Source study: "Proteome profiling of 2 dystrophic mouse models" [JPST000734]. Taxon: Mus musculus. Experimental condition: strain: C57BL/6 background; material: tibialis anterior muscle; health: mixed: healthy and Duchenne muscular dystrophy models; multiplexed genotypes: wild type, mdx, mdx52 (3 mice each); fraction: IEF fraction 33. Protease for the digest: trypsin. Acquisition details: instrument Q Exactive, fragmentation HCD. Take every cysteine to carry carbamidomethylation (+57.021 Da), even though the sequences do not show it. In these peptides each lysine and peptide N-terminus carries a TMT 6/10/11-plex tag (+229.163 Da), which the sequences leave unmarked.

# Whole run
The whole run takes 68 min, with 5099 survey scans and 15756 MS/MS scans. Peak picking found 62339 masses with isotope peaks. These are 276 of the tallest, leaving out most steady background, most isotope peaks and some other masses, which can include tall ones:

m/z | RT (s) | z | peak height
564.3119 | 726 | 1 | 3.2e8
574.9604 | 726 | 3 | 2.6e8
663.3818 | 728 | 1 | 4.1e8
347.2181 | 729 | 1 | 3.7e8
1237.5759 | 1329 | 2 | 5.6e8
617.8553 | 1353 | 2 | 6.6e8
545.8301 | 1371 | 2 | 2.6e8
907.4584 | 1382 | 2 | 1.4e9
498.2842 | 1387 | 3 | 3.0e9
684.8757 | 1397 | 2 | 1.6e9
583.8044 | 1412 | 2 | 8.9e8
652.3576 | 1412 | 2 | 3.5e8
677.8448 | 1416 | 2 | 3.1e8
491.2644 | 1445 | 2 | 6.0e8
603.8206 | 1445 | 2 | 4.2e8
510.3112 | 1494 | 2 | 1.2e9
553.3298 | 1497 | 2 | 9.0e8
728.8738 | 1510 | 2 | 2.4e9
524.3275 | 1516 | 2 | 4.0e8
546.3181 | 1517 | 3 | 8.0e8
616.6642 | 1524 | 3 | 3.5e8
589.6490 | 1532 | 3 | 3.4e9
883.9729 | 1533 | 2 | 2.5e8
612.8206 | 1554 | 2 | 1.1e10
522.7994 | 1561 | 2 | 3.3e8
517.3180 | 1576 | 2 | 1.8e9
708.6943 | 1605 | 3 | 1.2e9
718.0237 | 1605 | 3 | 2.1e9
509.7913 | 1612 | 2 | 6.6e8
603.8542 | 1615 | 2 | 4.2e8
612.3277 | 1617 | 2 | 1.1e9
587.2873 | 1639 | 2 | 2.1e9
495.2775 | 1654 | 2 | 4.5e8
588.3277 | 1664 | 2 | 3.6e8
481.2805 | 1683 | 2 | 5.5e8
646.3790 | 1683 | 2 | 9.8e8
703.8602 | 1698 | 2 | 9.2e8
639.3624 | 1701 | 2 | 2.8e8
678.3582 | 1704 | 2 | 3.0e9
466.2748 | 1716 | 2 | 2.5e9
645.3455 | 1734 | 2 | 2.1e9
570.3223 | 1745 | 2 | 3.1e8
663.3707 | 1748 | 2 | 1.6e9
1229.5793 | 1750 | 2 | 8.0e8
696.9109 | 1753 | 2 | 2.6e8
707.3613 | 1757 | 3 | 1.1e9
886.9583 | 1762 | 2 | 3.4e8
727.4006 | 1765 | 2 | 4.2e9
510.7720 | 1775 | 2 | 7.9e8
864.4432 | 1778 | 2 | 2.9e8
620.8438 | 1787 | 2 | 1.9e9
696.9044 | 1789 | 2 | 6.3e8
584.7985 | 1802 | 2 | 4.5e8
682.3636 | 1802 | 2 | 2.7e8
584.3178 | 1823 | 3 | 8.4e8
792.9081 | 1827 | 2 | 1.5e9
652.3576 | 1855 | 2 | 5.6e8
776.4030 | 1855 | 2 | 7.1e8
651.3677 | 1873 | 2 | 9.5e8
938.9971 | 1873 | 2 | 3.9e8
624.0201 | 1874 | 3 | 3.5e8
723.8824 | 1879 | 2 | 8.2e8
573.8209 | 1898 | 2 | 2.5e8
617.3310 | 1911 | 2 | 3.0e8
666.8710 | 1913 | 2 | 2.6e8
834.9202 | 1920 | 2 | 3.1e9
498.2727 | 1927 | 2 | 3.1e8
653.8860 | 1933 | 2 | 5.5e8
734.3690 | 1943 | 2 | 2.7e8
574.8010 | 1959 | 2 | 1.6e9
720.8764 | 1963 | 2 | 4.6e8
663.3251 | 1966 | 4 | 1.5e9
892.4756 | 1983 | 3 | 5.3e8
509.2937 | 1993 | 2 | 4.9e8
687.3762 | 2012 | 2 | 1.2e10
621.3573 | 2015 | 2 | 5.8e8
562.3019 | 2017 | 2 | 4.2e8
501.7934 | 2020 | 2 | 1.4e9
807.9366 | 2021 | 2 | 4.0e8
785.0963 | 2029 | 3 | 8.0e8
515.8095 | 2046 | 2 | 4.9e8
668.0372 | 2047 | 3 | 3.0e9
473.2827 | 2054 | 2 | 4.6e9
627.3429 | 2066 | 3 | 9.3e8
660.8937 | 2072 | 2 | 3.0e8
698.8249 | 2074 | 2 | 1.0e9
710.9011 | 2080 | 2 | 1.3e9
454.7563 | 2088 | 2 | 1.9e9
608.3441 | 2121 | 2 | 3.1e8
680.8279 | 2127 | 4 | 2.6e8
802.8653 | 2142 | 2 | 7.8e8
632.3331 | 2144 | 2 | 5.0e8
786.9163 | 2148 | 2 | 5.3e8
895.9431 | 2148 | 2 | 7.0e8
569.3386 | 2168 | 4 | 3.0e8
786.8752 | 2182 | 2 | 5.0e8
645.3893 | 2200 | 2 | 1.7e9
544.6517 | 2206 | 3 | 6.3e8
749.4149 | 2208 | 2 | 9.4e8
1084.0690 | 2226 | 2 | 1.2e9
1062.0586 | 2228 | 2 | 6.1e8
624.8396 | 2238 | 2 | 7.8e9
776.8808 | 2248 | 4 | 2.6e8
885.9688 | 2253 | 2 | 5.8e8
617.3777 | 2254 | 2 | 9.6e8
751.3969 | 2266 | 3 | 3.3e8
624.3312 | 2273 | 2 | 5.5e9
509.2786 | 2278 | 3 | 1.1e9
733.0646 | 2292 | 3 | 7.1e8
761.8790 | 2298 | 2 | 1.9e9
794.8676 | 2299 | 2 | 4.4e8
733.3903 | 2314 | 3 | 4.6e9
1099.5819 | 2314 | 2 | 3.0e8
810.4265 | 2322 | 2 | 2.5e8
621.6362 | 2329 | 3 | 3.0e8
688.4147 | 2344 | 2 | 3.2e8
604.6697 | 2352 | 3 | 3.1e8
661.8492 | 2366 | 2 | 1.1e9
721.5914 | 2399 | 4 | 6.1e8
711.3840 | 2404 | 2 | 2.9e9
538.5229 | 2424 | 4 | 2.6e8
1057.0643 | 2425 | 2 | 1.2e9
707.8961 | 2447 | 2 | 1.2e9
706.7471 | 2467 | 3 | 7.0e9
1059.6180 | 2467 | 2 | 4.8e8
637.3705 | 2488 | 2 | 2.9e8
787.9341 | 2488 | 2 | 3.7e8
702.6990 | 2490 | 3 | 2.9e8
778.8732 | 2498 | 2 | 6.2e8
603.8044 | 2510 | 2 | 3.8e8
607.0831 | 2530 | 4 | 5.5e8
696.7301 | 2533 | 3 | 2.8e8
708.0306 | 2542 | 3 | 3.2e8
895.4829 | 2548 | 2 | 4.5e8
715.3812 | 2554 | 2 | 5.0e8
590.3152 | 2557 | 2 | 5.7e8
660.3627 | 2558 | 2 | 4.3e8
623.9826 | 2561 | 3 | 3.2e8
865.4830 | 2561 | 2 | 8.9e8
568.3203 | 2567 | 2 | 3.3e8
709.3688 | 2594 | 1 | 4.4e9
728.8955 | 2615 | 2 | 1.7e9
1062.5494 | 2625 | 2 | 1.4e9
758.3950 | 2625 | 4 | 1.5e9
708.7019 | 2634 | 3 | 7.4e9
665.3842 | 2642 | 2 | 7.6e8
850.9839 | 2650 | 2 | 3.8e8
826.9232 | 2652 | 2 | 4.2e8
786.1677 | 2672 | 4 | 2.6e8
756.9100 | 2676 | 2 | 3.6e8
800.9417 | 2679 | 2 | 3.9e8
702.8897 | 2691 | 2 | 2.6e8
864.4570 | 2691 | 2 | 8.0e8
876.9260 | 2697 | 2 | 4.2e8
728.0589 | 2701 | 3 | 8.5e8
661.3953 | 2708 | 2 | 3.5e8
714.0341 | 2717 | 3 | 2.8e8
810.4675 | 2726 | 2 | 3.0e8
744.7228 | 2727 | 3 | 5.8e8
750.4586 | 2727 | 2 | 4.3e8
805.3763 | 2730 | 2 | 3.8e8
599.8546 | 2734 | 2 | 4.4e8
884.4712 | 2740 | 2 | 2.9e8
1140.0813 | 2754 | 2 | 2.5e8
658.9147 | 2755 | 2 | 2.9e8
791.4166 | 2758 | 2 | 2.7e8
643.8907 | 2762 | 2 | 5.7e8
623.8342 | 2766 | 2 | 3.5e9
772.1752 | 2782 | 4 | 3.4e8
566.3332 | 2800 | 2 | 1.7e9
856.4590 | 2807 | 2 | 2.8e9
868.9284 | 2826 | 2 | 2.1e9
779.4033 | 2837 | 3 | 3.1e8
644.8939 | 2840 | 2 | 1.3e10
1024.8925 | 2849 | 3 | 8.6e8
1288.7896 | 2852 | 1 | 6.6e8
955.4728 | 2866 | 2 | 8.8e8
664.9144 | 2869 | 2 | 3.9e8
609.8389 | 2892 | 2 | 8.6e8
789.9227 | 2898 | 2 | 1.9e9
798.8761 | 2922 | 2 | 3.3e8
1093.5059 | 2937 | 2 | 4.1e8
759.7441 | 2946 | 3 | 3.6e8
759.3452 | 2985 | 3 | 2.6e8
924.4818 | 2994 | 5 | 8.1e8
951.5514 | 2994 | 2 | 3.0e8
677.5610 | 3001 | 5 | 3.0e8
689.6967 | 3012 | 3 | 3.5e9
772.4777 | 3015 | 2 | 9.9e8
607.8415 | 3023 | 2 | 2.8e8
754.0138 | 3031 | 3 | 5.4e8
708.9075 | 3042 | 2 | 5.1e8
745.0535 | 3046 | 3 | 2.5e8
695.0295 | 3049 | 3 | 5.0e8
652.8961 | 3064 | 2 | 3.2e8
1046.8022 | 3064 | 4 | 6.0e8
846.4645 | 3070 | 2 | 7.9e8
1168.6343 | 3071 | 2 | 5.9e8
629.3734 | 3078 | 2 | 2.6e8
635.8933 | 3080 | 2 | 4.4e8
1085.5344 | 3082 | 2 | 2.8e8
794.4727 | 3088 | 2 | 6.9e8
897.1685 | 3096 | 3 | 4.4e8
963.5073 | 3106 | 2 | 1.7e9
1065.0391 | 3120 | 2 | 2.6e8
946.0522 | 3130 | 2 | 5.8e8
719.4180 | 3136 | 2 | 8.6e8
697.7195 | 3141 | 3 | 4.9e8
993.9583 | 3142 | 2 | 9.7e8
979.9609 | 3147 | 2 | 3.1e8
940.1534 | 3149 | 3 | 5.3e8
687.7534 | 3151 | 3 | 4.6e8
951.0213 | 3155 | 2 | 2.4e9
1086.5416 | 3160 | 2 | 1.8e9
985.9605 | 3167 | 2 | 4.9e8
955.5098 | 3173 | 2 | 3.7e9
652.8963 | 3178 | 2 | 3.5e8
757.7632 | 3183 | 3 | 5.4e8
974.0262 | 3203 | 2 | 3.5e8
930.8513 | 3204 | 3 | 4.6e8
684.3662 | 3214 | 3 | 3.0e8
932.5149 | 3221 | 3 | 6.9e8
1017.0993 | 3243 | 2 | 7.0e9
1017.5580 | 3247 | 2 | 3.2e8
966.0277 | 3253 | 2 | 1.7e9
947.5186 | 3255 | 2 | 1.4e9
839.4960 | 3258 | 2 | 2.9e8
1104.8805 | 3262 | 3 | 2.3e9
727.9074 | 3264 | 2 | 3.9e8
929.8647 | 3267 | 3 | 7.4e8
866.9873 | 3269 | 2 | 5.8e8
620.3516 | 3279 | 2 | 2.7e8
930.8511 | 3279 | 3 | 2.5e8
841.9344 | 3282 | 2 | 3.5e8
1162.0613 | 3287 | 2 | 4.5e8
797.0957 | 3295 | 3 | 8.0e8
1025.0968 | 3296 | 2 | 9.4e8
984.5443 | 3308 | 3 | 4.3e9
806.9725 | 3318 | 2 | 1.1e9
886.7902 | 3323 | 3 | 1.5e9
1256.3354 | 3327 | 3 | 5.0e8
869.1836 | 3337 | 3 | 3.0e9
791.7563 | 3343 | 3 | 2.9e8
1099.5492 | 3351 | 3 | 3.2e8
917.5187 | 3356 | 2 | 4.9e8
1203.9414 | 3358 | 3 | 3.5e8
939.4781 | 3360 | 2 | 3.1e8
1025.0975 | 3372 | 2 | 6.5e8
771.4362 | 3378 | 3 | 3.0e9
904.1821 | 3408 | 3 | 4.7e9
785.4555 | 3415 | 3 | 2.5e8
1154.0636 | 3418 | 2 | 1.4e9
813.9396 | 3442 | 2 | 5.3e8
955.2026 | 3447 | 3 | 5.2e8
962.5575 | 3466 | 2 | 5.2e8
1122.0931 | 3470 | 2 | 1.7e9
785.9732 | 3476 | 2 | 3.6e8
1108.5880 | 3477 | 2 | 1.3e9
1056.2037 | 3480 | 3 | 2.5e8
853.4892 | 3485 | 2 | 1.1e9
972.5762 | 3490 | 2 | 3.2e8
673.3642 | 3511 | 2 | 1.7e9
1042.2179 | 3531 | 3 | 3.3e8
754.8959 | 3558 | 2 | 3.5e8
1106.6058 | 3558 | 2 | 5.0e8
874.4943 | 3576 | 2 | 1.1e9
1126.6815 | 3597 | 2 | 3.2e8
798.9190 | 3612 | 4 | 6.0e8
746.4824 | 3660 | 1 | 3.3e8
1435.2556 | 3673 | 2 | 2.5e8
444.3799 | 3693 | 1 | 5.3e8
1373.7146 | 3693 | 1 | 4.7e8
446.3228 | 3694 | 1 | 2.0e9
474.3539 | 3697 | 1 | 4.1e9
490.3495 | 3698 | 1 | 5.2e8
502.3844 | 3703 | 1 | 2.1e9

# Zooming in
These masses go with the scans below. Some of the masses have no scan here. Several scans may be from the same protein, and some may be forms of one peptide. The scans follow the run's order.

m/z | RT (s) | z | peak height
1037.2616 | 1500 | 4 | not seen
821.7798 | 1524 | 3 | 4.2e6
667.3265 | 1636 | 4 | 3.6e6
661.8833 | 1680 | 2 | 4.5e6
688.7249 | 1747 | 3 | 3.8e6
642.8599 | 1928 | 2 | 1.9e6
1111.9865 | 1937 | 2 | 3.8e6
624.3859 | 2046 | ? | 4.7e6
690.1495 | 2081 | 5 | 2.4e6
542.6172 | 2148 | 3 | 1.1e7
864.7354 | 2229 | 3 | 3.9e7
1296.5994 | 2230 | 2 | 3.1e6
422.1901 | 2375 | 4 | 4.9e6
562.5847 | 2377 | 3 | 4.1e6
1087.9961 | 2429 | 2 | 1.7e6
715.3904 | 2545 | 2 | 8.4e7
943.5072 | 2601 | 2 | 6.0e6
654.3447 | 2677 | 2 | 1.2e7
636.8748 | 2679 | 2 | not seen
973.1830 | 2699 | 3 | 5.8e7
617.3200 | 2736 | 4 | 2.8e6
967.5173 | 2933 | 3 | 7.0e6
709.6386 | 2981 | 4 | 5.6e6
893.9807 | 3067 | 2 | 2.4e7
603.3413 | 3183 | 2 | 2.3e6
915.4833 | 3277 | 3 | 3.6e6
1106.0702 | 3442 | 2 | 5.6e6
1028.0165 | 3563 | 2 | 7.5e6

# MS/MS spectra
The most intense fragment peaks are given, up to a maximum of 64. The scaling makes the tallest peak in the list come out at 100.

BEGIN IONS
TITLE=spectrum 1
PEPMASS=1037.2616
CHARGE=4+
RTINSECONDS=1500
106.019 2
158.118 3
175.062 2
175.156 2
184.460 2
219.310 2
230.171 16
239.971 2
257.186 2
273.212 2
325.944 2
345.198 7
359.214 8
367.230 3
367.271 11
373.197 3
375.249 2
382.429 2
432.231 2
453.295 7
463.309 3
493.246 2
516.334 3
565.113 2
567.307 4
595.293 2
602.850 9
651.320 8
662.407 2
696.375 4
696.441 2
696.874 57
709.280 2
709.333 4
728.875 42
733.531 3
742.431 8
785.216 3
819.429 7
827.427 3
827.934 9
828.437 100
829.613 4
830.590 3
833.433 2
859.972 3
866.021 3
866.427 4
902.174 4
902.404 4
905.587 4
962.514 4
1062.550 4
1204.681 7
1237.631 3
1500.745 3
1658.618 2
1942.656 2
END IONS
Identified fragments: 733.531 (y2); 367.271 (y2^2+); 905.587 (y4); 453.295 (y4^2+); 1204.681 (y7); 602.850 (y7^2+); 859.972 (y13^2+); 367.230 (b1); 567.307 (b3); 866.427 (b6); 1062.550 (b8); 230.171 (cleaved tag)
Suggested sequence: HAEQNGPVDGQGDNPGSQAAEHGADTAVPSDGDKK at M+2
Estimated probability: 30%
Other contenders: HAEQNGPVDGQGDN[+0.9840]PGSQAAEHGADTAVPSDGDKK at M+1 (prob. 20%); HAEQNGPVDGQ[+0.9840]GDNPGSQAAEHGADTAVPSDGDKK at M+1 (prob. 5%); anything else (prob. 45%)

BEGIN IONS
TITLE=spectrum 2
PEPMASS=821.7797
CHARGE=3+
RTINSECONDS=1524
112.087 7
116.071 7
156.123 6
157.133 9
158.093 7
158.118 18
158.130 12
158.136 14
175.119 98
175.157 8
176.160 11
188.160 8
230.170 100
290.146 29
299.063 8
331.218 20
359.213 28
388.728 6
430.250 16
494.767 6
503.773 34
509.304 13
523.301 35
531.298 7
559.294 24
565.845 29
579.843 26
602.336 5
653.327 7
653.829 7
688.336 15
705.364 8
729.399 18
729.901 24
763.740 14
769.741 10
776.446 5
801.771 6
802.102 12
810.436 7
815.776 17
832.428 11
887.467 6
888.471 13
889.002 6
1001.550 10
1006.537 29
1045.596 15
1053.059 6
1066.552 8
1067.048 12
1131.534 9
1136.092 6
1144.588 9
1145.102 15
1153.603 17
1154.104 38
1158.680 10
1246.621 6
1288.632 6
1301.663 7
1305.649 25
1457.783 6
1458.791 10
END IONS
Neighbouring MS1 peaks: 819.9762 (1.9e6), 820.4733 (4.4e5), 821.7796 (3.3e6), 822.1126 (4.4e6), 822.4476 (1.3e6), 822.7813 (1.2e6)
Identified fragments: 175.119 (y1); 290.146 (y2); 776.446 (y4); 388.728 (y4^2+); 1006.537 (y6); 503.773 (y6^2+); 1305.649 (y9); 653.327 (y9^2+); 1053.059 (y14^2+); 359.213 (b1); 430.250 (b2); 559.294 (b3); 688.336 (b4); 1045.596 (b5); 523.301 (b5^2+); 1158.680 (b6); 579.843 (b6^2+); 1457.783 (b9); 729.399 (b9^2+); 1145.102 (b14^2+); 158.093 (y1-NH3); 888.471 (y5-NH3); 494.767 (y6-H2O^2+); 1288.632 (y9-NH3); 1136.092 (b14-H2O^2+); 331.218 (a1); 531.298 (a3); 815.776 (prec-H2O^3+); 602.336 (int(KED)); 887.467 (int(PSDTEK)); 112.087 (imm R-NH3); 230.170 (cleaved tag); 653.829 (y9^2+ isotope); 729.901 (b9^2+ isotope); 1458.791 (b9 isotope)
Suggested sequence: EAEEKLPSDTEKEDR
Estimated probability: 99%

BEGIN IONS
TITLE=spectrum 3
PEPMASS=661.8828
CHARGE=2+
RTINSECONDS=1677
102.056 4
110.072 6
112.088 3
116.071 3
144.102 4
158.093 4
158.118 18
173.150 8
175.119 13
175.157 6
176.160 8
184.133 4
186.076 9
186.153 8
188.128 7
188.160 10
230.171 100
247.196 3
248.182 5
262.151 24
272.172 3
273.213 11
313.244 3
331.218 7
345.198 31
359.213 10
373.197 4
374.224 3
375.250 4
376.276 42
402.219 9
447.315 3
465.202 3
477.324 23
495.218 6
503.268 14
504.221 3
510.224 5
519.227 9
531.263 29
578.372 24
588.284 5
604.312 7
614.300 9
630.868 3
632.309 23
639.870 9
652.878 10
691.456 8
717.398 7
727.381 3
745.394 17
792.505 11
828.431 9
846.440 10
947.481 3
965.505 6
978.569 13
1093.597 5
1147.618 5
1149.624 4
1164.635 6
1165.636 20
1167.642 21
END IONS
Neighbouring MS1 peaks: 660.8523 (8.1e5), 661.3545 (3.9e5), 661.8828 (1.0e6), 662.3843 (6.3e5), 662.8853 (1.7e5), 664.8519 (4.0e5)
Identified fragments: 376.276 (y1); 477.324 (y2); 578.372 (y3); 691.456 (y4); 792.505 (y5); 978.569 (y7); 345.198 (b1); 402.219 (b2); 531.263 (b3); 632.309 (b4); 745.394 (b5); 846.440 (b6); 614.300 (b4-H2O); 727.381 (b5-H2O); 828.431 (b6-H2O); 374.224 (a2); 503.268 (a3); 604.312 (a4); 717.398 (a5); 652.878 (prec-H2O^2+); 102.056 (imm E); 230.171 (cleaved tag)
Suggested sequence: DGETLTTK
Estimated probability: 99%

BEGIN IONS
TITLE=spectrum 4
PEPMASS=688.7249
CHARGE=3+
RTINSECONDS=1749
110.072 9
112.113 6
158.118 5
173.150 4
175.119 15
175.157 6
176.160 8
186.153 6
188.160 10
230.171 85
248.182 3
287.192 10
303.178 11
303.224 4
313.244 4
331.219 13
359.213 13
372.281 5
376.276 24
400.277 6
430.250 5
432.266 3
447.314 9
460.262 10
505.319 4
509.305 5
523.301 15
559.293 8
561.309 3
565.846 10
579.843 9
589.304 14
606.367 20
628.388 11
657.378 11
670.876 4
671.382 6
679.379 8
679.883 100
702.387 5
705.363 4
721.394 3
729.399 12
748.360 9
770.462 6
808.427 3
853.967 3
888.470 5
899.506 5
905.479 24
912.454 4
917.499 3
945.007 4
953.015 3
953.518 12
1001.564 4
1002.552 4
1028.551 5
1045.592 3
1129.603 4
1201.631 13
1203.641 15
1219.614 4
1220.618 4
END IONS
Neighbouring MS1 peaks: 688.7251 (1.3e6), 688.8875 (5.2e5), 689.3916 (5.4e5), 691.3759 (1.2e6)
Identified fragments: 376.276 (y1); 505.319 (y2); 606.367 (y3); 721.394 (y4); 808.427 (y5); 905.479 (y6); 359.213 (b1); 430.250 (b2); 559.293 (b3); 1045.592 (b5); 523.301 (b5^2+); 579.843 (b6^2+); 729.399 (b9^2+); 331.219 (a1); 230.171 (cleaved tag)
Suggested sequence: EAEEKLPSDTEK at M+1
Estimated probability: 99%

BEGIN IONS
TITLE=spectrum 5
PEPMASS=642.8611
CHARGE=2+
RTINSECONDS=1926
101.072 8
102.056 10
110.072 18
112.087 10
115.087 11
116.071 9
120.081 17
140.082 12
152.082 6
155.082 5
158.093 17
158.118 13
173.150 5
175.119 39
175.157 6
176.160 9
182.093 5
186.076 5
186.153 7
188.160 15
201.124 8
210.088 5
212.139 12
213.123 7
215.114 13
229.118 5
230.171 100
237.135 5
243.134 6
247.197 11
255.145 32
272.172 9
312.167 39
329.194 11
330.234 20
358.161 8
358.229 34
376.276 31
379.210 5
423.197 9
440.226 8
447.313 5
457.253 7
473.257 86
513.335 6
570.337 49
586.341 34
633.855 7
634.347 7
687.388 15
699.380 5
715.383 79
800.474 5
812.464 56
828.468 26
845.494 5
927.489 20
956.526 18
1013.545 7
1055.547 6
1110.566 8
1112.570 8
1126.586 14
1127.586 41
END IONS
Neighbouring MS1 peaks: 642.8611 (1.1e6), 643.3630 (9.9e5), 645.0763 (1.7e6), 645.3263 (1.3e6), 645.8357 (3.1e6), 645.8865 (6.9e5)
Identified fragments: 175.119 (y1); 272.172 (y2); 329.194 (y3); 457.253 (y4); 570.337 (y5); 699.380 (y6); 812.464 (y7); 927.489 (y8); 358.229 (b1); 473.257 (b2); 586.341 (b3); 715.383 (b4); 828.468 (b5); 956.526 (b6); 1013.545 (b7); 158.093 (y1-NH3); 255.145 (y2-NH3); 312.167 (y3-NH3); 440.226 (y4-NH3); 330.234 (a1); 687.388 (a4); 800.474 (a5); 633.855 (prec-H2O^2+); 634.347 (prec-NH3^2+); 155.082 (int(GP)); 201.124 (int(DL-CO)); 229.118 (int(DL)); 243.134 (int(LE)); 358.161 (int(DLE)); 101.072 (imm Q); 102.056 (imm E); 112.087 (imm R-NH3); 230.171 (cleaved tag)
Suggested sequence: QDLEIQGPR
Estimated probability: 99%

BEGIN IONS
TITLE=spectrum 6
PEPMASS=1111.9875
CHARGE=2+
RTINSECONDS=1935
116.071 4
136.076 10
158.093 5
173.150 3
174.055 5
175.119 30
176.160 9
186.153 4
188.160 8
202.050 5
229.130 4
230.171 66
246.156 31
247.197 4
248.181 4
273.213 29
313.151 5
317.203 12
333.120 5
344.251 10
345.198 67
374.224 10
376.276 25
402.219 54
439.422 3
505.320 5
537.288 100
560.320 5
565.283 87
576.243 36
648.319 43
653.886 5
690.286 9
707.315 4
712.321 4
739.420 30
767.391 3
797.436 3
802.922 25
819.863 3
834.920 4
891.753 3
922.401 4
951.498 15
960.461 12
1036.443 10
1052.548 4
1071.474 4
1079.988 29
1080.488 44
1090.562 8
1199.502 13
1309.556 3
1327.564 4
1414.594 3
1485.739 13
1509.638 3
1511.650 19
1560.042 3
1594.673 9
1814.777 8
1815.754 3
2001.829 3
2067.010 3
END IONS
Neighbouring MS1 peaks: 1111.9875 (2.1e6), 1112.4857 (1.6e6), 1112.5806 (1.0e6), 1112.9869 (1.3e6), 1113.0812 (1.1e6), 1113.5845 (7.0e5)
Identified fragments: 175.119 (y1); 246.156 (y2); 707.315 (y5); 922.401 (y7); 1036.443 (y8); 1199.502 (y9); 1327.564 (y10); 1414.594 (y11); 1511.650 (y12); 345.198 (b1); 402.219 (b2); 565.283 (b3); 712.321 (b4); 158.093 (y1-NH3); 229.130 (y2-NH3); 576.243 (y4-NH3); 690.286 (y5-NH3); 1309.556 (y10-H2O); 1814.777 (y15-CH4SO); 648.319 (b4-CH4SO); 960.461 (b7-CH4SO); 317.203 (a1); 374.224 (a2); 537.288 (a3); 1079.988 (prec-CH4SO^2+); 313.151 (int(PSQ)); 333.120 (int(NW[+31.9898])); 136.076 (imm Y); 230.171 (cleaved tag); 1080.488 (prec-CH4SO^2+ isotope)
Suggested sequence: DGYM[+15.9949]PSQYNSQNW[+31.9898]EAR
Estimated probability: 85%
Other contenders: anything else (prob. 15%)

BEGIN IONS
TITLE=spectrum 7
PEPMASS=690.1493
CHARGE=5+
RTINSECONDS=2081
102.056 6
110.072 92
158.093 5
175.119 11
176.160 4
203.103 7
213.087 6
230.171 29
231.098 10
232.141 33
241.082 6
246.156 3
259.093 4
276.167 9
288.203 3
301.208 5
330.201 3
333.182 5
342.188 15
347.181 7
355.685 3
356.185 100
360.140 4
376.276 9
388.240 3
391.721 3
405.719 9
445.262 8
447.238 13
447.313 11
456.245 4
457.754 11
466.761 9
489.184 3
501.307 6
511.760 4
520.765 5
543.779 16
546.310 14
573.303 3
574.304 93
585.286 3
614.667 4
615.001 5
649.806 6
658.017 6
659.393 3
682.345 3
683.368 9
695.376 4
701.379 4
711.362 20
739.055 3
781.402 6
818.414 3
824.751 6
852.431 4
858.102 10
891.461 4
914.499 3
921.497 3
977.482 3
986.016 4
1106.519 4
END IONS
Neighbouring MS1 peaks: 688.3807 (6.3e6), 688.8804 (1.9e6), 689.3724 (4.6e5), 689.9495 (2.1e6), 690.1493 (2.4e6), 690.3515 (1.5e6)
Identified fragments: 175.119 (y1); 232.141 (y2); 301.208 (b1); 388.240 (b2); 445.262 (b3); 574.304 (b4); 711.362 (b5); 356.185 (b5^2+); 405.719 (b6^2+); 456.245 (b7^2+); 520.765 (b8^2+); 585.286 (b9^2+); 649.806 (b10^2+); 158.093 (y1-NH3); 347.181 (b5-H2O^2+); 447.238 (b7-H2O^2+); 511.760 (b8-H2O^2+); 546.310 (a4); 683.368 (a5); 203.103 (int(TE-CO)); 213.087 (int(TE-H2O)); 231.098 (int(TE)); 241.082 (int(EE-H2O)); 259.093 (int(EE)); 360.140 (int(TEE)); 489.184 (int(TEEE)); 102.056 (imm E); 110.072 (imm H); 230.171 (cleaved tag)
Suggested sequence: ASGEHVTEEEIESLM[+15.9949]KDGDKN[-17.0265]NDGR
Estimated probability: 20%
Other contenders: ASGEHVTEEEIESLM[+15.9949]KDGDKNN[-17.0265]DGR (prob. 20%); anything else (prob. 60%)

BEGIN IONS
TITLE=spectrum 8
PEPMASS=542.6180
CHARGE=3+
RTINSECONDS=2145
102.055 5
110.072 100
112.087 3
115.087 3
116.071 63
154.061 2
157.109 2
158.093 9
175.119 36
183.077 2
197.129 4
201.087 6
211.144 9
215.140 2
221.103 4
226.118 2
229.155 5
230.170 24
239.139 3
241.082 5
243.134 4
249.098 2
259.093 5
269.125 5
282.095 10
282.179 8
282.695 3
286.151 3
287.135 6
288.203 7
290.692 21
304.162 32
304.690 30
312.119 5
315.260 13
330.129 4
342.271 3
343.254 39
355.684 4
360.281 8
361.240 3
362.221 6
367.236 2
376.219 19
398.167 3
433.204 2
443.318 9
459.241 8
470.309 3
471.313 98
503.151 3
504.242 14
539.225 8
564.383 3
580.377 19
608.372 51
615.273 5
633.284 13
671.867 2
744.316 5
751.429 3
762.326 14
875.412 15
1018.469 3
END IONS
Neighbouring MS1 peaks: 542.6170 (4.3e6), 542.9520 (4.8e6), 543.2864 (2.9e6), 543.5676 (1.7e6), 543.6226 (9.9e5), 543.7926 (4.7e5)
Identified fragments: -
Suggested sequence: no reliable match

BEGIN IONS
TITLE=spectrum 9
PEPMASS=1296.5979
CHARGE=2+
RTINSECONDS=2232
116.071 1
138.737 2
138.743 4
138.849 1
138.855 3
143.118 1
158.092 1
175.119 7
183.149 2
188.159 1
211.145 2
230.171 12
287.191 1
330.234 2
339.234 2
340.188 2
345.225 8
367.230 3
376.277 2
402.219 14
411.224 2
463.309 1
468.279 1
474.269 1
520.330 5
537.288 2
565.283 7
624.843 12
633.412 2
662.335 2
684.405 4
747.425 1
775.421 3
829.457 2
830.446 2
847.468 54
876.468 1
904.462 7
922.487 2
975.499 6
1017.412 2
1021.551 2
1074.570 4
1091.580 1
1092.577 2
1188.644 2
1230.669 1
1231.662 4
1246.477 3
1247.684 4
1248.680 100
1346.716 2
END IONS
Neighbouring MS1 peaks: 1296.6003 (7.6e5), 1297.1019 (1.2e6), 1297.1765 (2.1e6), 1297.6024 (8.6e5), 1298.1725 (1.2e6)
Identified fragments: 376.277 (y1); 463.309 (y2); 520.330 (y3); 633.412 (y4); 922.487 (y6); 1021.551 (y7); 1346.716 (y10); 367.230 (b1); 468.279 (b2); 1017.412 (b7); 1246.477 (b9); 1231.662 (y9-H2O); 339.234 (a1); 230.171 (cleaved tag)
Suggested sequence: HTGCCGDNDPIDVCEIGSK
Estimated probability: 90%

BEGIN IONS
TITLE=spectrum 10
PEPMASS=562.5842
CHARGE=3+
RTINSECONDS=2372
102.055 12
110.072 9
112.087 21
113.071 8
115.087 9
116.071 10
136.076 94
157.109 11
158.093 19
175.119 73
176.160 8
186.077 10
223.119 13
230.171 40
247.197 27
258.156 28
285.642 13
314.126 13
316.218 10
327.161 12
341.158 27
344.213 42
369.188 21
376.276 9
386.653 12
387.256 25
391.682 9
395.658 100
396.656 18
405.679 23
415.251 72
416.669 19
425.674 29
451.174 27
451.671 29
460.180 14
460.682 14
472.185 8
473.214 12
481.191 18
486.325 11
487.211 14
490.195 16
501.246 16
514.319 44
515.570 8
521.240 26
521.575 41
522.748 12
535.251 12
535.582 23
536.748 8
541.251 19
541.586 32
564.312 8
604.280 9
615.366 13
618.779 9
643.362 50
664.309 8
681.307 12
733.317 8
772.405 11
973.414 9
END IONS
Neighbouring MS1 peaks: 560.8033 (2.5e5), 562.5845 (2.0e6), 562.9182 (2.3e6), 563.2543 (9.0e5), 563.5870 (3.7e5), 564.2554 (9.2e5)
Identified fragments: 175.119 (y1); 344.213 (b1); 415.251 (b2); 514.319 (b3); 681.307 (b4); 973.414 (b6); 157.109 (y1-H2O); 158.093 (y1-NH3); 258.156 (y2-CH4SO); 316.218 (a1); 387.256 (a2); 486.325 (a3); 541.251 (prec-CH4SO^3+); 102.055 (imm E); 112.087 (imm R-NH3); 136.076 (imm Y); 230.171 (cleaved tag); 541.586 (prec-CH4SO^3+ isotope)
Suggested sequence: NAVEEYVYEM[+15.9949]R with a calcium ion in place of two protons (+37.947 Da) (unlocalised)
Estimated probability: 90%

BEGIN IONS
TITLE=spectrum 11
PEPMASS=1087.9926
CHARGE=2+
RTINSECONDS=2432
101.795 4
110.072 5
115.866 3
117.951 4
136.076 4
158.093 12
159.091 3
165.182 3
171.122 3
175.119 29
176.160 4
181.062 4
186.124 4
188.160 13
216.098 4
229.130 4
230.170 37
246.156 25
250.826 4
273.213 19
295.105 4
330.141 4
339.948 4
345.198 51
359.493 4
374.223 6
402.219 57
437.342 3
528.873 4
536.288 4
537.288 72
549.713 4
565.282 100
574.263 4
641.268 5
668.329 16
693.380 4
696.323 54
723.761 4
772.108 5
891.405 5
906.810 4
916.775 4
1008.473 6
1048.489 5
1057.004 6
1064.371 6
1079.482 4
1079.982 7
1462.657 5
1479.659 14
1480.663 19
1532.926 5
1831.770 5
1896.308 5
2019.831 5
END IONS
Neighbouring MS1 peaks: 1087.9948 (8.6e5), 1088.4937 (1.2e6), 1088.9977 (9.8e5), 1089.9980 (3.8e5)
Relative to scan 6, this peptide measures about 47.99 Da lighter. Shared peaks include scan 6's b1, b2, b3, y1 and y2.
Identified fragments: 175.119 (y1); 246.156 (y2); 1479.659 (y12); 345.198 (b1); 402.219 (b2); 565.282 (b3); 696.323 (b4); 1008.473 (b7); 158.093 (y1-NH3); 229.130 (y2-NH3); 374.223 (a2); 537.288 (a3); 668.329 (a4); 1079.482 (prec-NH3^2+); 216.098 (int(SQ)); 330.141 (int(NSQ)); 136.076 (imm Y); 159.091 (imm W); 230.170 (cleaved tag); 1079.982 (prec-NH3^2+ isotope); 1480.663 (y12 isotope)
Suggested sequence: DGYMPSQYNSQNWEAR
Estimated probability: 90%

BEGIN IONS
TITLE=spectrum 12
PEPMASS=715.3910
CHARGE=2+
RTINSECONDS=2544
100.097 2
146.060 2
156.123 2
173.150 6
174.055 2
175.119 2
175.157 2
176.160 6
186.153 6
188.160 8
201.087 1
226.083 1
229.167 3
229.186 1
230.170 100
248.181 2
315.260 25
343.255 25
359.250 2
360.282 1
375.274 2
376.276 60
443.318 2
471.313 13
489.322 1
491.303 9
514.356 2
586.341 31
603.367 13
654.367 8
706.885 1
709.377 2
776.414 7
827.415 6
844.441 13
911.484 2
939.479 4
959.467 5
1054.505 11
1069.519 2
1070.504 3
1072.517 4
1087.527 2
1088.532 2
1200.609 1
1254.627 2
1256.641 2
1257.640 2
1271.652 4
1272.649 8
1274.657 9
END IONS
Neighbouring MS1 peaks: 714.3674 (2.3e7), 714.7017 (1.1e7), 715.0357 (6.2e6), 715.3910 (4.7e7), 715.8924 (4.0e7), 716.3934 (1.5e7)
Identified fragments: 376.276 (y1); 491.303 (y2); 844.441 (y5); 959.467 (y6); 1087.527 (y7); 343.255 (b1); 471.313 (b2); 586.341 (b3); 939.479 (b6); 1054.505 (b7); 359.250 (y1-NH3); 827.415 (y5-NH3); 1069.519 (y7-H2O); 1070.504 (y7-NH3); 315.260 (a1); 443.318 (a2); 911.484 (a6); 706.885 (prec-NH3^2+); 230.170 (cleaved tag); 1088.532 (y7 isotope)
Suggested sequence: LQDEHSDK
Estimated probability: 70%
Other contenders: anything else (prob. 30%)

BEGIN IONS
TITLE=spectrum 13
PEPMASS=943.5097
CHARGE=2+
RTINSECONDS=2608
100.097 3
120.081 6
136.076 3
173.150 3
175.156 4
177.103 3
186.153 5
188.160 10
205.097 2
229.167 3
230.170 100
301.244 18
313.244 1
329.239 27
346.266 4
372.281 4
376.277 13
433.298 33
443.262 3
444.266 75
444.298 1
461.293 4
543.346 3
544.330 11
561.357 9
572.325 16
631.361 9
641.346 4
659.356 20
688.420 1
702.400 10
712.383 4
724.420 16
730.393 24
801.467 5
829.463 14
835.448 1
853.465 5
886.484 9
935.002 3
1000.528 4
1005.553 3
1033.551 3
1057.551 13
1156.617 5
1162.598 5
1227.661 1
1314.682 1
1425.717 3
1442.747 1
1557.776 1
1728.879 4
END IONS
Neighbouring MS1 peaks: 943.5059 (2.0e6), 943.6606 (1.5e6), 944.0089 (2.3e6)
Identified fragments: 376.277 (y1); 433.298 (y2); 561.357 (y3); 724.420 (y4); 853.465 (y5); 1000.528 (y6); 1057.551 (y7); 1156.617 (y8); 1227.661 (y9); 1314.682 (y10); 1442.747 (y11); 1557.776 (y12); 329.239 (b1); 444.266 (b2); 572.325 (b3); 659.356 (b4); 730.393 (b5); 829.463 (b6); 886.484 (b7); 1033.551 (b8); 1162.598 (b9); 543.346 (y3-H2O); 835.448 (y5-H2O); 1425.717 (y11-NH3); 641.346 (b4-H2O); 712.383 (b5-H2O); 301.244 (a1); 544.330 (a3); 631.361 (a4); 702.400 (a5); 801.467 (a6); 1005.553 (a8); 935.002 (prec-NH3^2+); 177.103 (int(GF-CO)); 205.097 (int(GF)); 120.081 (imm F); 136.076 (imm Y); 230.170 (cleaved tag)
Suggested sequence: VDQSAVGFEYQGK
Estimated probability: 99%

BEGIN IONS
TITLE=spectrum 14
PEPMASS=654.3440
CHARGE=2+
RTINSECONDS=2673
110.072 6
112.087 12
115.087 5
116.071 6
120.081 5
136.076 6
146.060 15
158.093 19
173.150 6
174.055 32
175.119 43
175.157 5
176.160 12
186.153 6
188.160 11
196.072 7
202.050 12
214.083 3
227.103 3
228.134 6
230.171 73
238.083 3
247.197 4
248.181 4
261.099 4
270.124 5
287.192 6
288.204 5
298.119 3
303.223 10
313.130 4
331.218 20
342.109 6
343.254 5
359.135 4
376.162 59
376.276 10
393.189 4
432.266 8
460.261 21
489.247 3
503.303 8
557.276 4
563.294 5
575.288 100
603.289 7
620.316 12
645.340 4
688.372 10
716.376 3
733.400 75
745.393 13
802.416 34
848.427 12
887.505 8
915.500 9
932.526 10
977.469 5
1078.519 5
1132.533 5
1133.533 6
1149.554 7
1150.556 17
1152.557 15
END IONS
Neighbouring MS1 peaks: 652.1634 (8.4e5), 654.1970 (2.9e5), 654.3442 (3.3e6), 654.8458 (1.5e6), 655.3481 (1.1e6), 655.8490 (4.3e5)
Identified fragments: 175.119 (y1); 393.189 (y2); 563.294 (y4); 620.316 (y5); 733.400 (y6); 848.427 (y7); 977.469 (y8); 331.218 (b1); 460.261 (b2); 575.288 (b3); 688.372 (b4); 745.393 (b5); 802.416 (b6); 915.500 (b7); 158.093 (y1-NH3); 376.162 (y2-NH3); 603.289 (y5-NH3); 716.376 (y6-NH3); 557.276 (b3-H2O); 303.223 (a1); 432.266 (a2); 887.505 (a7); 645.340 (prec-H2O^2+); 228.134 (int(IGG)); 112.087 (imm R-NH3); 230.171 (cleaved tag)
Suggested sequence: TEDIGGLW[+31.9898]R
Estimated probability: 90%

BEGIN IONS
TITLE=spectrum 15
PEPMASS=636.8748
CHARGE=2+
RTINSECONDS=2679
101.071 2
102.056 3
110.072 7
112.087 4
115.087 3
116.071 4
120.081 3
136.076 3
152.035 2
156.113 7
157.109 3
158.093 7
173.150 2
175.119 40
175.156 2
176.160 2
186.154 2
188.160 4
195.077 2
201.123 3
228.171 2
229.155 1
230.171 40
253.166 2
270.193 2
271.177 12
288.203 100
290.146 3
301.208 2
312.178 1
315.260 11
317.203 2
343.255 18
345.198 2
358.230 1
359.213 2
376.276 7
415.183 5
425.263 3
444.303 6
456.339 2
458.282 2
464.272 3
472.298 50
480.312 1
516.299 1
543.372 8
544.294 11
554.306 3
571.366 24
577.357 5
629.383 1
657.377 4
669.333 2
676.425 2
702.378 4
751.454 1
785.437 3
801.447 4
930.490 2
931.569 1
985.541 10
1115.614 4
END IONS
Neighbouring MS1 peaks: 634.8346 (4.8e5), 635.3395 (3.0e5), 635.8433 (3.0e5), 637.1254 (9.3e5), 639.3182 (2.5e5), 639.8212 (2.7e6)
Identified fragments: 175.119 (y1); 288.203 (y2); 702.378 (y6); 801.447 (y7); 930.490 (y8); 343.255 (b1); 472.298 (b2); 571.366 (b3); 985.541 (b7); 157.109 (y1-H2O); 158.093 (y1-NH3); 270.193 (y2-H2O); 271.177 (y2-NH3); 751.454 (b5-H2O); 315.260 (a1); 444.303 (a2); 543.372 (a3); 415.183 (int(PTTD)); 102.056 (imm E); 112.087 (imm R-NH3); 230.171 (cleaved tag)
Suggested sequence: LEVPTTDLR
Estimated probability: 95%

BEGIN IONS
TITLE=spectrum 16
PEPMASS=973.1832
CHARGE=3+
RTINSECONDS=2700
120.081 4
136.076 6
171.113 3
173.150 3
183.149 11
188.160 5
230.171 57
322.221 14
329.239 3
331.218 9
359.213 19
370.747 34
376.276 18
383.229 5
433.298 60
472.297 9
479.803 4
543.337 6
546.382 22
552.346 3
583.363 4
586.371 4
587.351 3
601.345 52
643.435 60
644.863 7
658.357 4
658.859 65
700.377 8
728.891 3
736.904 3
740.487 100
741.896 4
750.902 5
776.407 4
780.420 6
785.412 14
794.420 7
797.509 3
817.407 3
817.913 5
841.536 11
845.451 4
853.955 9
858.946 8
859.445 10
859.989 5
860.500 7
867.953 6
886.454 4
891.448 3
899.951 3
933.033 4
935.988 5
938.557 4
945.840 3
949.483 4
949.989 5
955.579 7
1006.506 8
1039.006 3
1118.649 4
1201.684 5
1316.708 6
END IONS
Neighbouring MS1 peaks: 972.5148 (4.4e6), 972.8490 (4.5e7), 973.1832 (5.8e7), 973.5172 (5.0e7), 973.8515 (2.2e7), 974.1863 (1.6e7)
Identified fragments: 376.276 (y1); 433.298 (y2); 546.382 (y3); 643.435 (y4); 322.221 (y4^2+); 740.487 (y5); 370.747 (y5^2+); 841.536 (y6); 955.579 (y7); 1118.649 (y8); 359.213 (b1); 472.297 (b2); 601.345 (b3); 479.803 (b4^2+); 1201.684 (b6); 1316.708 (b7); 658.859 (b7^2+); 899.951 (b11^2+); 938.557 (y7-NH3); 817.407 (b10-H2O^2+); 331.218 (a1); 171.113 (int(LG)); 120.081 (imm F); 136.076 (imm Y); 230.171 (cleaved tag); 817.913 (b10-H2O^2+ isotope)
Suggested sequence: EIEKQDDM[+15.9949]TSFYNTPPLGK at M+1
Estimated probability: 99%

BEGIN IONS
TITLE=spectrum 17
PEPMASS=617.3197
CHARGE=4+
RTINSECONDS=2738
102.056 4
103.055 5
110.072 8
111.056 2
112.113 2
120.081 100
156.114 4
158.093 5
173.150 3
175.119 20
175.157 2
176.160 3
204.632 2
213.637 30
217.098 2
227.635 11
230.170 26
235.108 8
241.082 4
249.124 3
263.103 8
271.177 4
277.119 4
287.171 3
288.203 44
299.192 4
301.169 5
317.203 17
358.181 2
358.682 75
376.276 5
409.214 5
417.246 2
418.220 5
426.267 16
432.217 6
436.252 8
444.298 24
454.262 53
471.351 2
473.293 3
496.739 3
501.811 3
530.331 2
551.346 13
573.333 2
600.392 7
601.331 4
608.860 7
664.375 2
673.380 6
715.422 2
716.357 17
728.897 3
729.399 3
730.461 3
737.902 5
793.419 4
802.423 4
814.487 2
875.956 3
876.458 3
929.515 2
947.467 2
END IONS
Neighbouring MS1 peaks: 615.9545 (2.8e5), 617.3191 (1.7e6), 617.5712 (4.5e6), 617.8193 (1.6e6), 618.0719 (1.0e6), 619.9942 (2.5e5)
Identified fragments: 175.119 (y1); 288.203 (y2); 417.246 (y3); 530.331 (y4); 444.298 (y5^2+); 501.811 (y6^2+); 551.346 (y7^2+); 608.860 (y8^2+); 673.380 (y9^2+); 737.902 (y10^2+); 802.423 (y11^2+); 875.956 (y12^2+); 317.203 (b1); 454.262 (b2); 227.635 (b2^2+); 601.331 (b3); 301.169 (b3^2+); 716.357 (b4); 358.682 (b4^2+); 432.217 (b5^2+); 496.739 (b6^2+); 158.093 (y1-NH3); 271.177 (y2-NH3); 664.375 (y9-H2O^2+); 728.897 (y10-H2O^2+); 793.419 (y11-H2O^2+); 436.252 (b2-H2O); 426.267 (a2); 573.333 (a3); 235.108 (int(FD-CO)); 249.124 (int(FE-CO)); 263.103 (int(FD)); 277.119 (int(FE)); 471.351 (int(KL)); 473.293 (int(DK)); 600.392 (int(KLE)); 715.422 (int(DKLE)); 102.056 (imm E); 110.072 (imm H); 120.081 (imm F); 230.170 (cleaved tag); 729.399 (y10-H2O^2+ isotope); 876.458 (y12^2+ isotope)
Suggested sequence: SHFDFEEEDVDKLEIR
Estimated probability: 99%

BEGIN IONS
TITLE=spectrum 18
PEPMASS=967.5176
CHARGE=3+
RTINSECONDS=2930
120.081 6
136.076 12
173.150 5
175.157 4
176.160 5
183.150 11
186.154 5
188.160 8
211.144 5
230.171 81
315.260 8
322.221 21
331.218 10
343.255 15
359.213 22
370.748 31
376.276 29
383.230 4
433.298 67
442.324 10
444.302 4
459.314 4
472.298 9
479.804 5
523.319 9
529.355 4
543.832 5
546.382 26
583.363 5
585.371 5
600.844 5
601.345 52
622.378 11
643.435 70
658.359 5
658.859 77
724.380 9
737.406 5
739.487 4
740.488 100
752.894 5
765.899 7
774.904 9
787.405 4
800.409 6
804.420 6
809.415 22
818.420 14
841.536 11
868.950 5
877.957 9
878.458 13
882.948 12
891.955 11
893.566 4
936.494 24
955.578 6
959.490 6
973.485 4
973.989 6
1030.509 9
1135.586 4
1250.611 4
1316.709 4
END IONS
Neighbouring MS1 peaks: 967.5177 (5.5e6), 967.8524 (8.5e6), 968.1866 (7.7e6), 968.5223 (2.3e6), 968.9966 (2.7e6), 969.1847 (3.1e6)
Identified fragments: 376.276 (y1); 433.298 (y2); 546.382 (y3); 643.435 (y4); 322.221 (y4^2+); 740.488 (y5); 370.748 (y5^2+); 841.536 (y6); 955.578 (y7); 359.213 (b1); 472.298 (b2); 601.345 (b3); 479.804 (b4^2+); 543.832 (b5^2+); 1316.709 (b7); 658.859 (b7^2+); 724.380 (b8^2+); 774.904 (b9^2+); 818.420 (b10^2+); 891.955 (b11^2+); 973.485 (b12^2+); 1030.509 (b13^2+); 529.355 (y3-NH3); 765.899 (b9-H2O^2+); 809.415 (b10-H2O^2+); 882.948 (b11-H2O^2+); 331.218 (a1); 444.302 (a2); 183.150 (int(PL-CO)); 211.144 (int(PL)); 120.081 (imm F); 136.076 (imm Y); 230.171 (cleaved tag); 973.989 (b12^2+ isotope)
Suggested sequence: EIEKQDDMTSFYNTPPLGK
Estimated probability: 99%

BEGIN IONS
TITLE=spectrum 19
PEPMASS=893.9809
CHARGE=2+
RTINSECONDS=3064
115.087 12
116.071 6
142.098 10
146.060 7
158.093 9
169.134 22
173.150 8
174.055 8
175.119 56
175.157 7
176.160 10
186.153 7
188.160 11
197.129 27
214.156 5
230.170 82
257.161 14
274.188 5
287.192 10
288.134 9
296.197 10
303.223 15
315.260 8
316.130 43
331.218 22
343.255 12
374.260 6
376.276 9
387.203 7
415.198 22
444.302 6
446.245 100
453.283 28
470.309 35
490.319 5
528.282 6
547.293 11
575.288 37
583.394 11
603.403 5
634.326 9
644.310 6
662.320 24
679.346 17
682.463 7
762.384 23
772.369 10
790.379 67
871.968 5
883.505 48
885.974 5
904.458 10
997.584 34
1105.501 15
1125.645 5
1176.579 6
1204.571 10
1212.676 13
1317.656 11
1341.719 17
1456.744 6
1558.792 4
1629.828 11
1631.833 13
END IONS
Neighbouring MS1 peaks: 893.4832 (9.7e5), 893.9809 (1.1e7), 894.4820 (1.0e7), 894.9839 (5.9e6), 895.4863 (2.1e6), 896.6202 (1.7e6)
Identified fragments: 175.119 (y1); 274.188 (y2); 470.309 (y4); 583.394 (y5); 682.463 (y6); 997.584 (y8); 1125.645 (y9); 1212.676 (y10); 1341.719 (y11); 1456.744 (y12); 331.218 (b1); 446.245 (b2); 575.288 (b3); 662.320 (b4); 790.379 (b5); 1105.501 (b7); 1204.571 (b8); 1317.656 (b9); 158.093 (y1-NH3); 257.161 (y2-NH3); 453.283 (y4-NH3); 883.505 (y7-NH3); 644.310 (b4-H2O); 772.369 (b5-H2O); 303.223 (a1); 547.293 (a3); 634.326 (a4); 762.384 (a5); 1176.579 (a8); 169.134 (int(PV-CO)); 197.129 (int(PV)); 288.134 (int(PW[+31.9898]-CO)); 296.197 (int(PVV)); 316.130 (int(PW[+31.9898])); 415.198 (int(PW[+31.9898]V)); 528.282 (int(PW[+31.9898]VL)); 230.170 (cleaved tag)
Suggested sequence: TDESQPW[+31.9898]VLPVVR
Estimated probability: 90%

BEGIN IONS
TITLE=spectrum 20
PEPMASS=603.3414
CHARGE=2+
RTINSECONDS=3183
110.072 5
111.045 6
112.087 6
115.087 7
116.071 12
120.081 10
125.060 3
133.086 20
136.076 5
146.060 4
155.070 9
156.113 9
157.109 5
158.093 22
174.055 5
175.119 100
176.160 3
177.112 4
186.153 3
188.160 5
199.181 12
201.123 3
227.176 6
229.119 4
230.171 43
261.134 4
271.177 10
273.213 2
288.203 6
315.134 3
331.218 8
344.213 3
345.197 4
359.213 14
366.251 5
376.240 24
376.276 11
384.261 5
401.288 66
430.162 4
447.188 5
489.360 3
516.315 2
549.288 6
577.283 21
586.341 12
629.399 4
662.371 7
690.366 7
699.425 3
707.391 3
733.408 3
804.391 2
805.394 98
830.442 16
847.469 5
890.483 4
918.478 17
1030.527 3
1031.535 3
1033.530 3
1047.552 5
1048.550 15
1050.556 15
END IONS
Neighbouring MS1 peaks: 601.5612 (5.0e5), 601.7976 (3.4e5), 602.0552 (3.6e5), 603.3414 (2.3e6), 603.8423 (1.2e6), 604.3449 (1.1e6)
Identified fragments: 175.119 (y1); 288.203 (y2); 401.288 (y3); 516.315 (y4); 629.399 (y5); 847.469 (y6); 359.213 (b1); 577.283 (b2); 690.366 (b3); 805.394 (b4); 918.478 (b5); 157.109 (y1-H2O); 158.093 (y1-NH3); 271.177 (y2-NH3); 384.261 (y3-NH3); 830.442 (y6-NH3); 331.218 (a1); 549.288 (a2); 662.371 (a3); 890.483 (a5); 199.181 (int(LL-CO)); 201.123 (int(LD-CO)); 227.176 (int(LL)); 229.119 (int(LD)); 447.188 (int(W[+31.9898]LD)); 112.087 (imm R-NH3); 230.171 (cleaved tag)
Suggested sequence: EW[+31.9898]LDLLR
Estimated probability: 90%

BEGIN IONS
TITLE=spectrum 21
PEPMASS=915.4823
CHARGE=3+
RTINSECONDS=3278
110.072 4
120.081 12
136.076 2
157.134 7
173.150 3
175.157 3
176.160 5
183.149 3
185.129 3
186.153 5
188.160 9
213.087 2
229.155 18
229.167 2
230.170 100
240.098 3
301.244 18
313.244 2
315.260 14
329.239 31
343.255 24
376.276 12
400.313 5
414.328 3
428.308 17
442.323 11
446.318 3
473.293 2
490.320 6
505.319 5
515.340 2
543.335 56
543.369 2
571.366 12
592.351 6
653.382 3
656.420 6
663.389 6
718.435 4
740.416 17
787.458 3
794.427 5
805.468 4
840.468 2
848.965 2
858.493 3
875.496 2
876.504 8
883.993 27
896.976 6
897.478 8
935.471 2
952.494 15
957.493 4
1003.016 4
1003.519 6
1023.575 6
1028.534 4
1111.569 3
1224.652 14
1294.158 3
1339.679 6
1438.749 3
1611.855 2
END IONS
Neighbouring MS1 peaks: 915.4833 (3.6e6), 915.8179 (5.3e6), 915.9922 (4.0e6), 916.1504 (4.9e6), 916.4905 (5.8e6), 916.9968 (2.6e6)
Identified fragments: 376.276 (y1); 490.320 (y2); 653.382 (y3); 740.416 (y4); 952.494 (y6); 343.255 (b1); 442.323 (b2); 571.366 (b3); 718.435 (b4); 805.468 (b5); 876.504 (b6); 1023.575 (b7); 896.976 (b13^2+); 1003.016 (b15^2+); 473.293 (y2-NH3); 935.471 (y6-NH3); 787.458 (b5-H2O); 858.493 (b6-H2O); 315.260 (a1); 414.328 (a2); 543.369 (a3); 120.081 (imm F); 136.076 (imm Y); 230.170 (cleaved tag); 897.478 (b13^2+ isotope); 1003.519 (b15^2+ isotope)
Suggested sequence: LVEFSAFLEQQRDPDSYNK
Estimated probability: 99%

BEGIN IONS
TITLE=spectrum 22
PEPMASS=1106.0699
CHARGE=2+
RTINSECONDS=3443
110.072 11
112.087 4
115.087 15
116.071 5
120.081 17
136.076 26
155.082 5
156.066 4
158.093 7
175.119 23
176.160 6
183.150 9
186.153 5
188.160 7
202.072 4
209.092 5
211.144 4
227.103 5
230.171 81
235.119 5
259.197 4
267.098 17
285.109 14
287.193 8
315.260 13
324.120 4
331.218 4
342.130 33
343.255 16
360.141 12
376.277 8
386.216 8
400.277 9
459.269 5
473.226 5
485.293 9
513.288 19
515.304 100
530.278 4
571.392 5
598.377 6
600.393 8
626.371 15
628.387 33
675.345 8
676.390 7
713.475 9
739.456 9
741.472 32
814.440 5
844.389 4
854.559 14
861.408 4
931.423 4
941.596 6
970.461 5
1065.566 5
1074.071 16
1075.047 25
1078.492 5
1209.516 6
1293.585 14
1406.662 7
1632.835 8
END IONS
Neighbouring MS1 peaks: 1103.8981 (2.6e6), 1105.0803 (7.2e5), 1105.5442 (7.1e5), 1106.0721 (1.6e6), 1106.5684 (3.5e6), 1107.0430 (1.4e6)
Identified fragments: 175.119 (y1); 343.255 (b1); 400.277 (b2); 515.304 (b3); 628.387 (b4); 741.472 (b5); 854.559 (b6); 941.596 (b7); 158.093 (y1-NH3); 386.216 (y3-CH4SO); 844.389 (y8-CH4SO); 931.423 (y9-CH4SO); 1078.492 (y10-CH4SO); 1293.585 (y12-CH4SO); 1406.662 (y13-CH4SO); 1632.835 (y15-CH4SO); 315.260 (a1); 600.393 (a4); 713.475 (a5); 1074.071 (prec-CH4SO^2+); 112.087 (imm R-NH3); 120.081 (imm F); 230.171 (cleaved tag)
Suggested sequence: LGDLLISQFSGSNAEQM[+15.9949]R
Estimated probability: 90%

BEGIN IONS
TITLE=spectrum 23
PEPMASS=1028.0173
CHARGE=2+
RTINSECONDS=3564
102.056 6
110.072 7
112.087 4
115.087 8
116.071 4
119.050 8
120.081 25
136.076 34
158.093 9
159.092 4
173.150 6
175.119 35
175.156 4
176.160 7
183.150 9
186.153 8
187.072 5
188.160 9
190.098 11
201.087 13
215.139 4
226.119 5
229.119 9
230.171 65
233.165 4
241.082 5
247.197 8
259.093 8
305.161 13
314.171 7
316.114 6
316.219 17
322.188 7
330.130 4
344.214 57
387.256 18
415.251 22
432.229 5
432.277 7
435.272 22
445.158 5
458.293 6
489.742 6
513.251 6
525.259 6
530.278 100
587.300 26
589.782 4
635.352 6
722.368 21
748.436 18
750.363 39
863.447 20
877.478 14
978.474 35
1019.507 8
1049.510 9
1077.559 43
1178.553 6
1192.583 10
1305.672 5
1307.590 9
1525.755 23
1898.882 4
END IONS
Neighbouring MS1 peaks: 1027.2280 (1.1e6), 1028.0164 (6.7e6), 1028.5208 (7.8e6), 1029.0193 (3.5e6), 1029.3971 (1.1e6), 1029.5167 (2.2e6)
Identified fragments: 175.119 (y1); 322.188 (y2); 435.272 (y3); 635.352 (y5); 748.436 (y6); 877.478 (y7); 1077.559 (y9); 1192.583 (y10); 1305.672 (y11); 1525.755 (y13); 344.214 (b1); 415.251 (b2); 530.278 (b3); 587.300 (b4); 750.363 (b5); 863.447 (b6); 978.474 (b7); 1049.510 (b8); 1178.553 (b9); 1307.590 (b10); 158.093 (y1-NH3); 305.161 (y2-NH3); 513.251 (b3-NH3); 316.219 (a1); 387.256 (a2); 722.368 (a5); 1019.507 (prec-NH3^2+); 187.072 (int(AD)); 201.087 (int(AE)); 229.119 (int(ID)); 241.082 (int(EE-H2O)); 259.093 (int(EE)); 314.171 (int(ELA)); 316.114 (int(DAE)); 330.130 (int(AEE)); 445.158 (int(DAEE)); 102.056 (imm E); 112.087 (imm R-NH3); 120.081 (imm F); 136.076 (imm Y); 230.171 (cleaved tag)
Suggested sequence: NADGYIDAEELAEIFR
Estimated probability: 99%

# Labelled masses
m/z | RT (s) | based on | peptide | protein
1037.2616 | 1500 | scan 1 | HAEQNGPVDGQGDNPGSQAAEHGADTAVPSDGDKK at M+2 (only a guess) | Hspa4, if the peptide is right
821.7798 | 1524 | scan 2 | EAEEKLPSDTEKEDR | Rtn4
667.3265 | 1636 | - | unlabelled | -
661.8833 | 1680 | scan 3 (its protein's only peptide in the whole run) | DGETLTTK | Fdx1 (rests on one peptide)
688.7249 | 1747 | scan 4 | EAEEKLPSDTEK at M+1 | Rtn4
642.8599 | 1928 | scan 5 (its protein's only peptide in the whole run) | QDLEIQGPR | Trappc8 (rests on one peptide)
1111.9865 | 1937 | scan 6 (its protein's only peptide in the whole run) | DGYM[+15.9949]PSQYNSQNW[+31.9898]EAR | Gss (rests on one peptide)
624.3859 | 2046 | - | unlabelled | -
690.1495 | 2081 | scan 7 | ASGEHVTEEEIESLM[+15.9949]KDGDKN[-17.0265]NDGR (only a guess) | Tnnc2, if the peptide is right
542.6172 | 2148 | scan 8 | unlabelled | -
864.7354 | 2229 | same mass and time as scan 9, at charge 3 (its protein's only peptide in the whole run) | HTGCCGDNDPIDVCEIGSK | Ppa1 (rests on one peptide)
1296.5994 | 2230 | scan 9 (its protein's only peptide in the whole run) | HTGCCGDNDPIDVCEIGSK | Ppa1 (rests on one peptide)
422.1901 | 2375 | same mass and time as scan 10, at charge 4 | NAVEEYVYEM[+15.9949]R plus a calcium ion in place of two protons (+37.947 Da), site not determined | Hspa4
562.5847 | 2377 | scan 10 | NAVEEYVYEM[+15.9949]R plus a calcium ion in place of two protons (+37.947 Da), site not determined | Hspa4
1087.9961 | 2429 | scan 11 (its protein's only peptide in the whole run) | DGYMPSQYNSQNWEAR | Gss (rests on one peptide)
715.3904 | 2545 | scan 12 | LQDEHSDK (uncertain) | -
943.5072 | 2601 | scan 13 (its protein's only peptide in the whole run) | VDQSAVGFEYQGK | Cttn (rests on one peptide)
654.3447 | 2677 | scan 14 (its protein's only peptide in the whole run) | TEDIGGLW[+31.9898]R | Fmo2 (rests on one peptide)
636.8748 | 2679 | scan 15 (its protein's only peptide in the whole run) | LEVPTTDLR | Ppp2r3a (rests on one peptide)
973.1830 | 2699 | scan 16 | EIEKQDDM[+15.9949]TSFYNTPPLGK at M+1 | Phkb
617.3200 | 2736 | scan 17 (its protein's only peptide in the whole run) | SHFDFEEEDVDKLEIR | Rasa3 (rests on one peptide)
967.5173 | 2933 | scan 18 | EIEKQDDMTSFYNTPPLGK | Phkb
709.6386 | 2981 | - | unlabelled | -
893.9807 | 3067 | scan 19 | TDESQPW[+31.9898]VLPVVR | Got1
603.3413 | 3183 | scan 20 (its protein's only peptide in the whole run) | EW[+31.9898]LDLLR | Inppl1 (rests on one peptide)
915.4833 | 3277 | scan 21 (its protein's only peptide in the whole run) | LVEFSAFLEQQRDPDSYNK | Tead1 (rests on one peptide)
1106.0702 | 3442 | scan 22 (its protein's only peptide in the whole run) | LGDLLISQFSGSNAEQM[+15.9949]R | Arhgef2 (rests on one peptide)
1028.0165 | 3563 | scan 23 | NADGYIDAEELAEIFR | Tnnc2

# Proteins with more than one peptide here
- Scans 2 and 4: 2 peptides of Reticulon-4 (Rtn4, Q99P72). These scans cover residues 946-960 of its 1162 residues.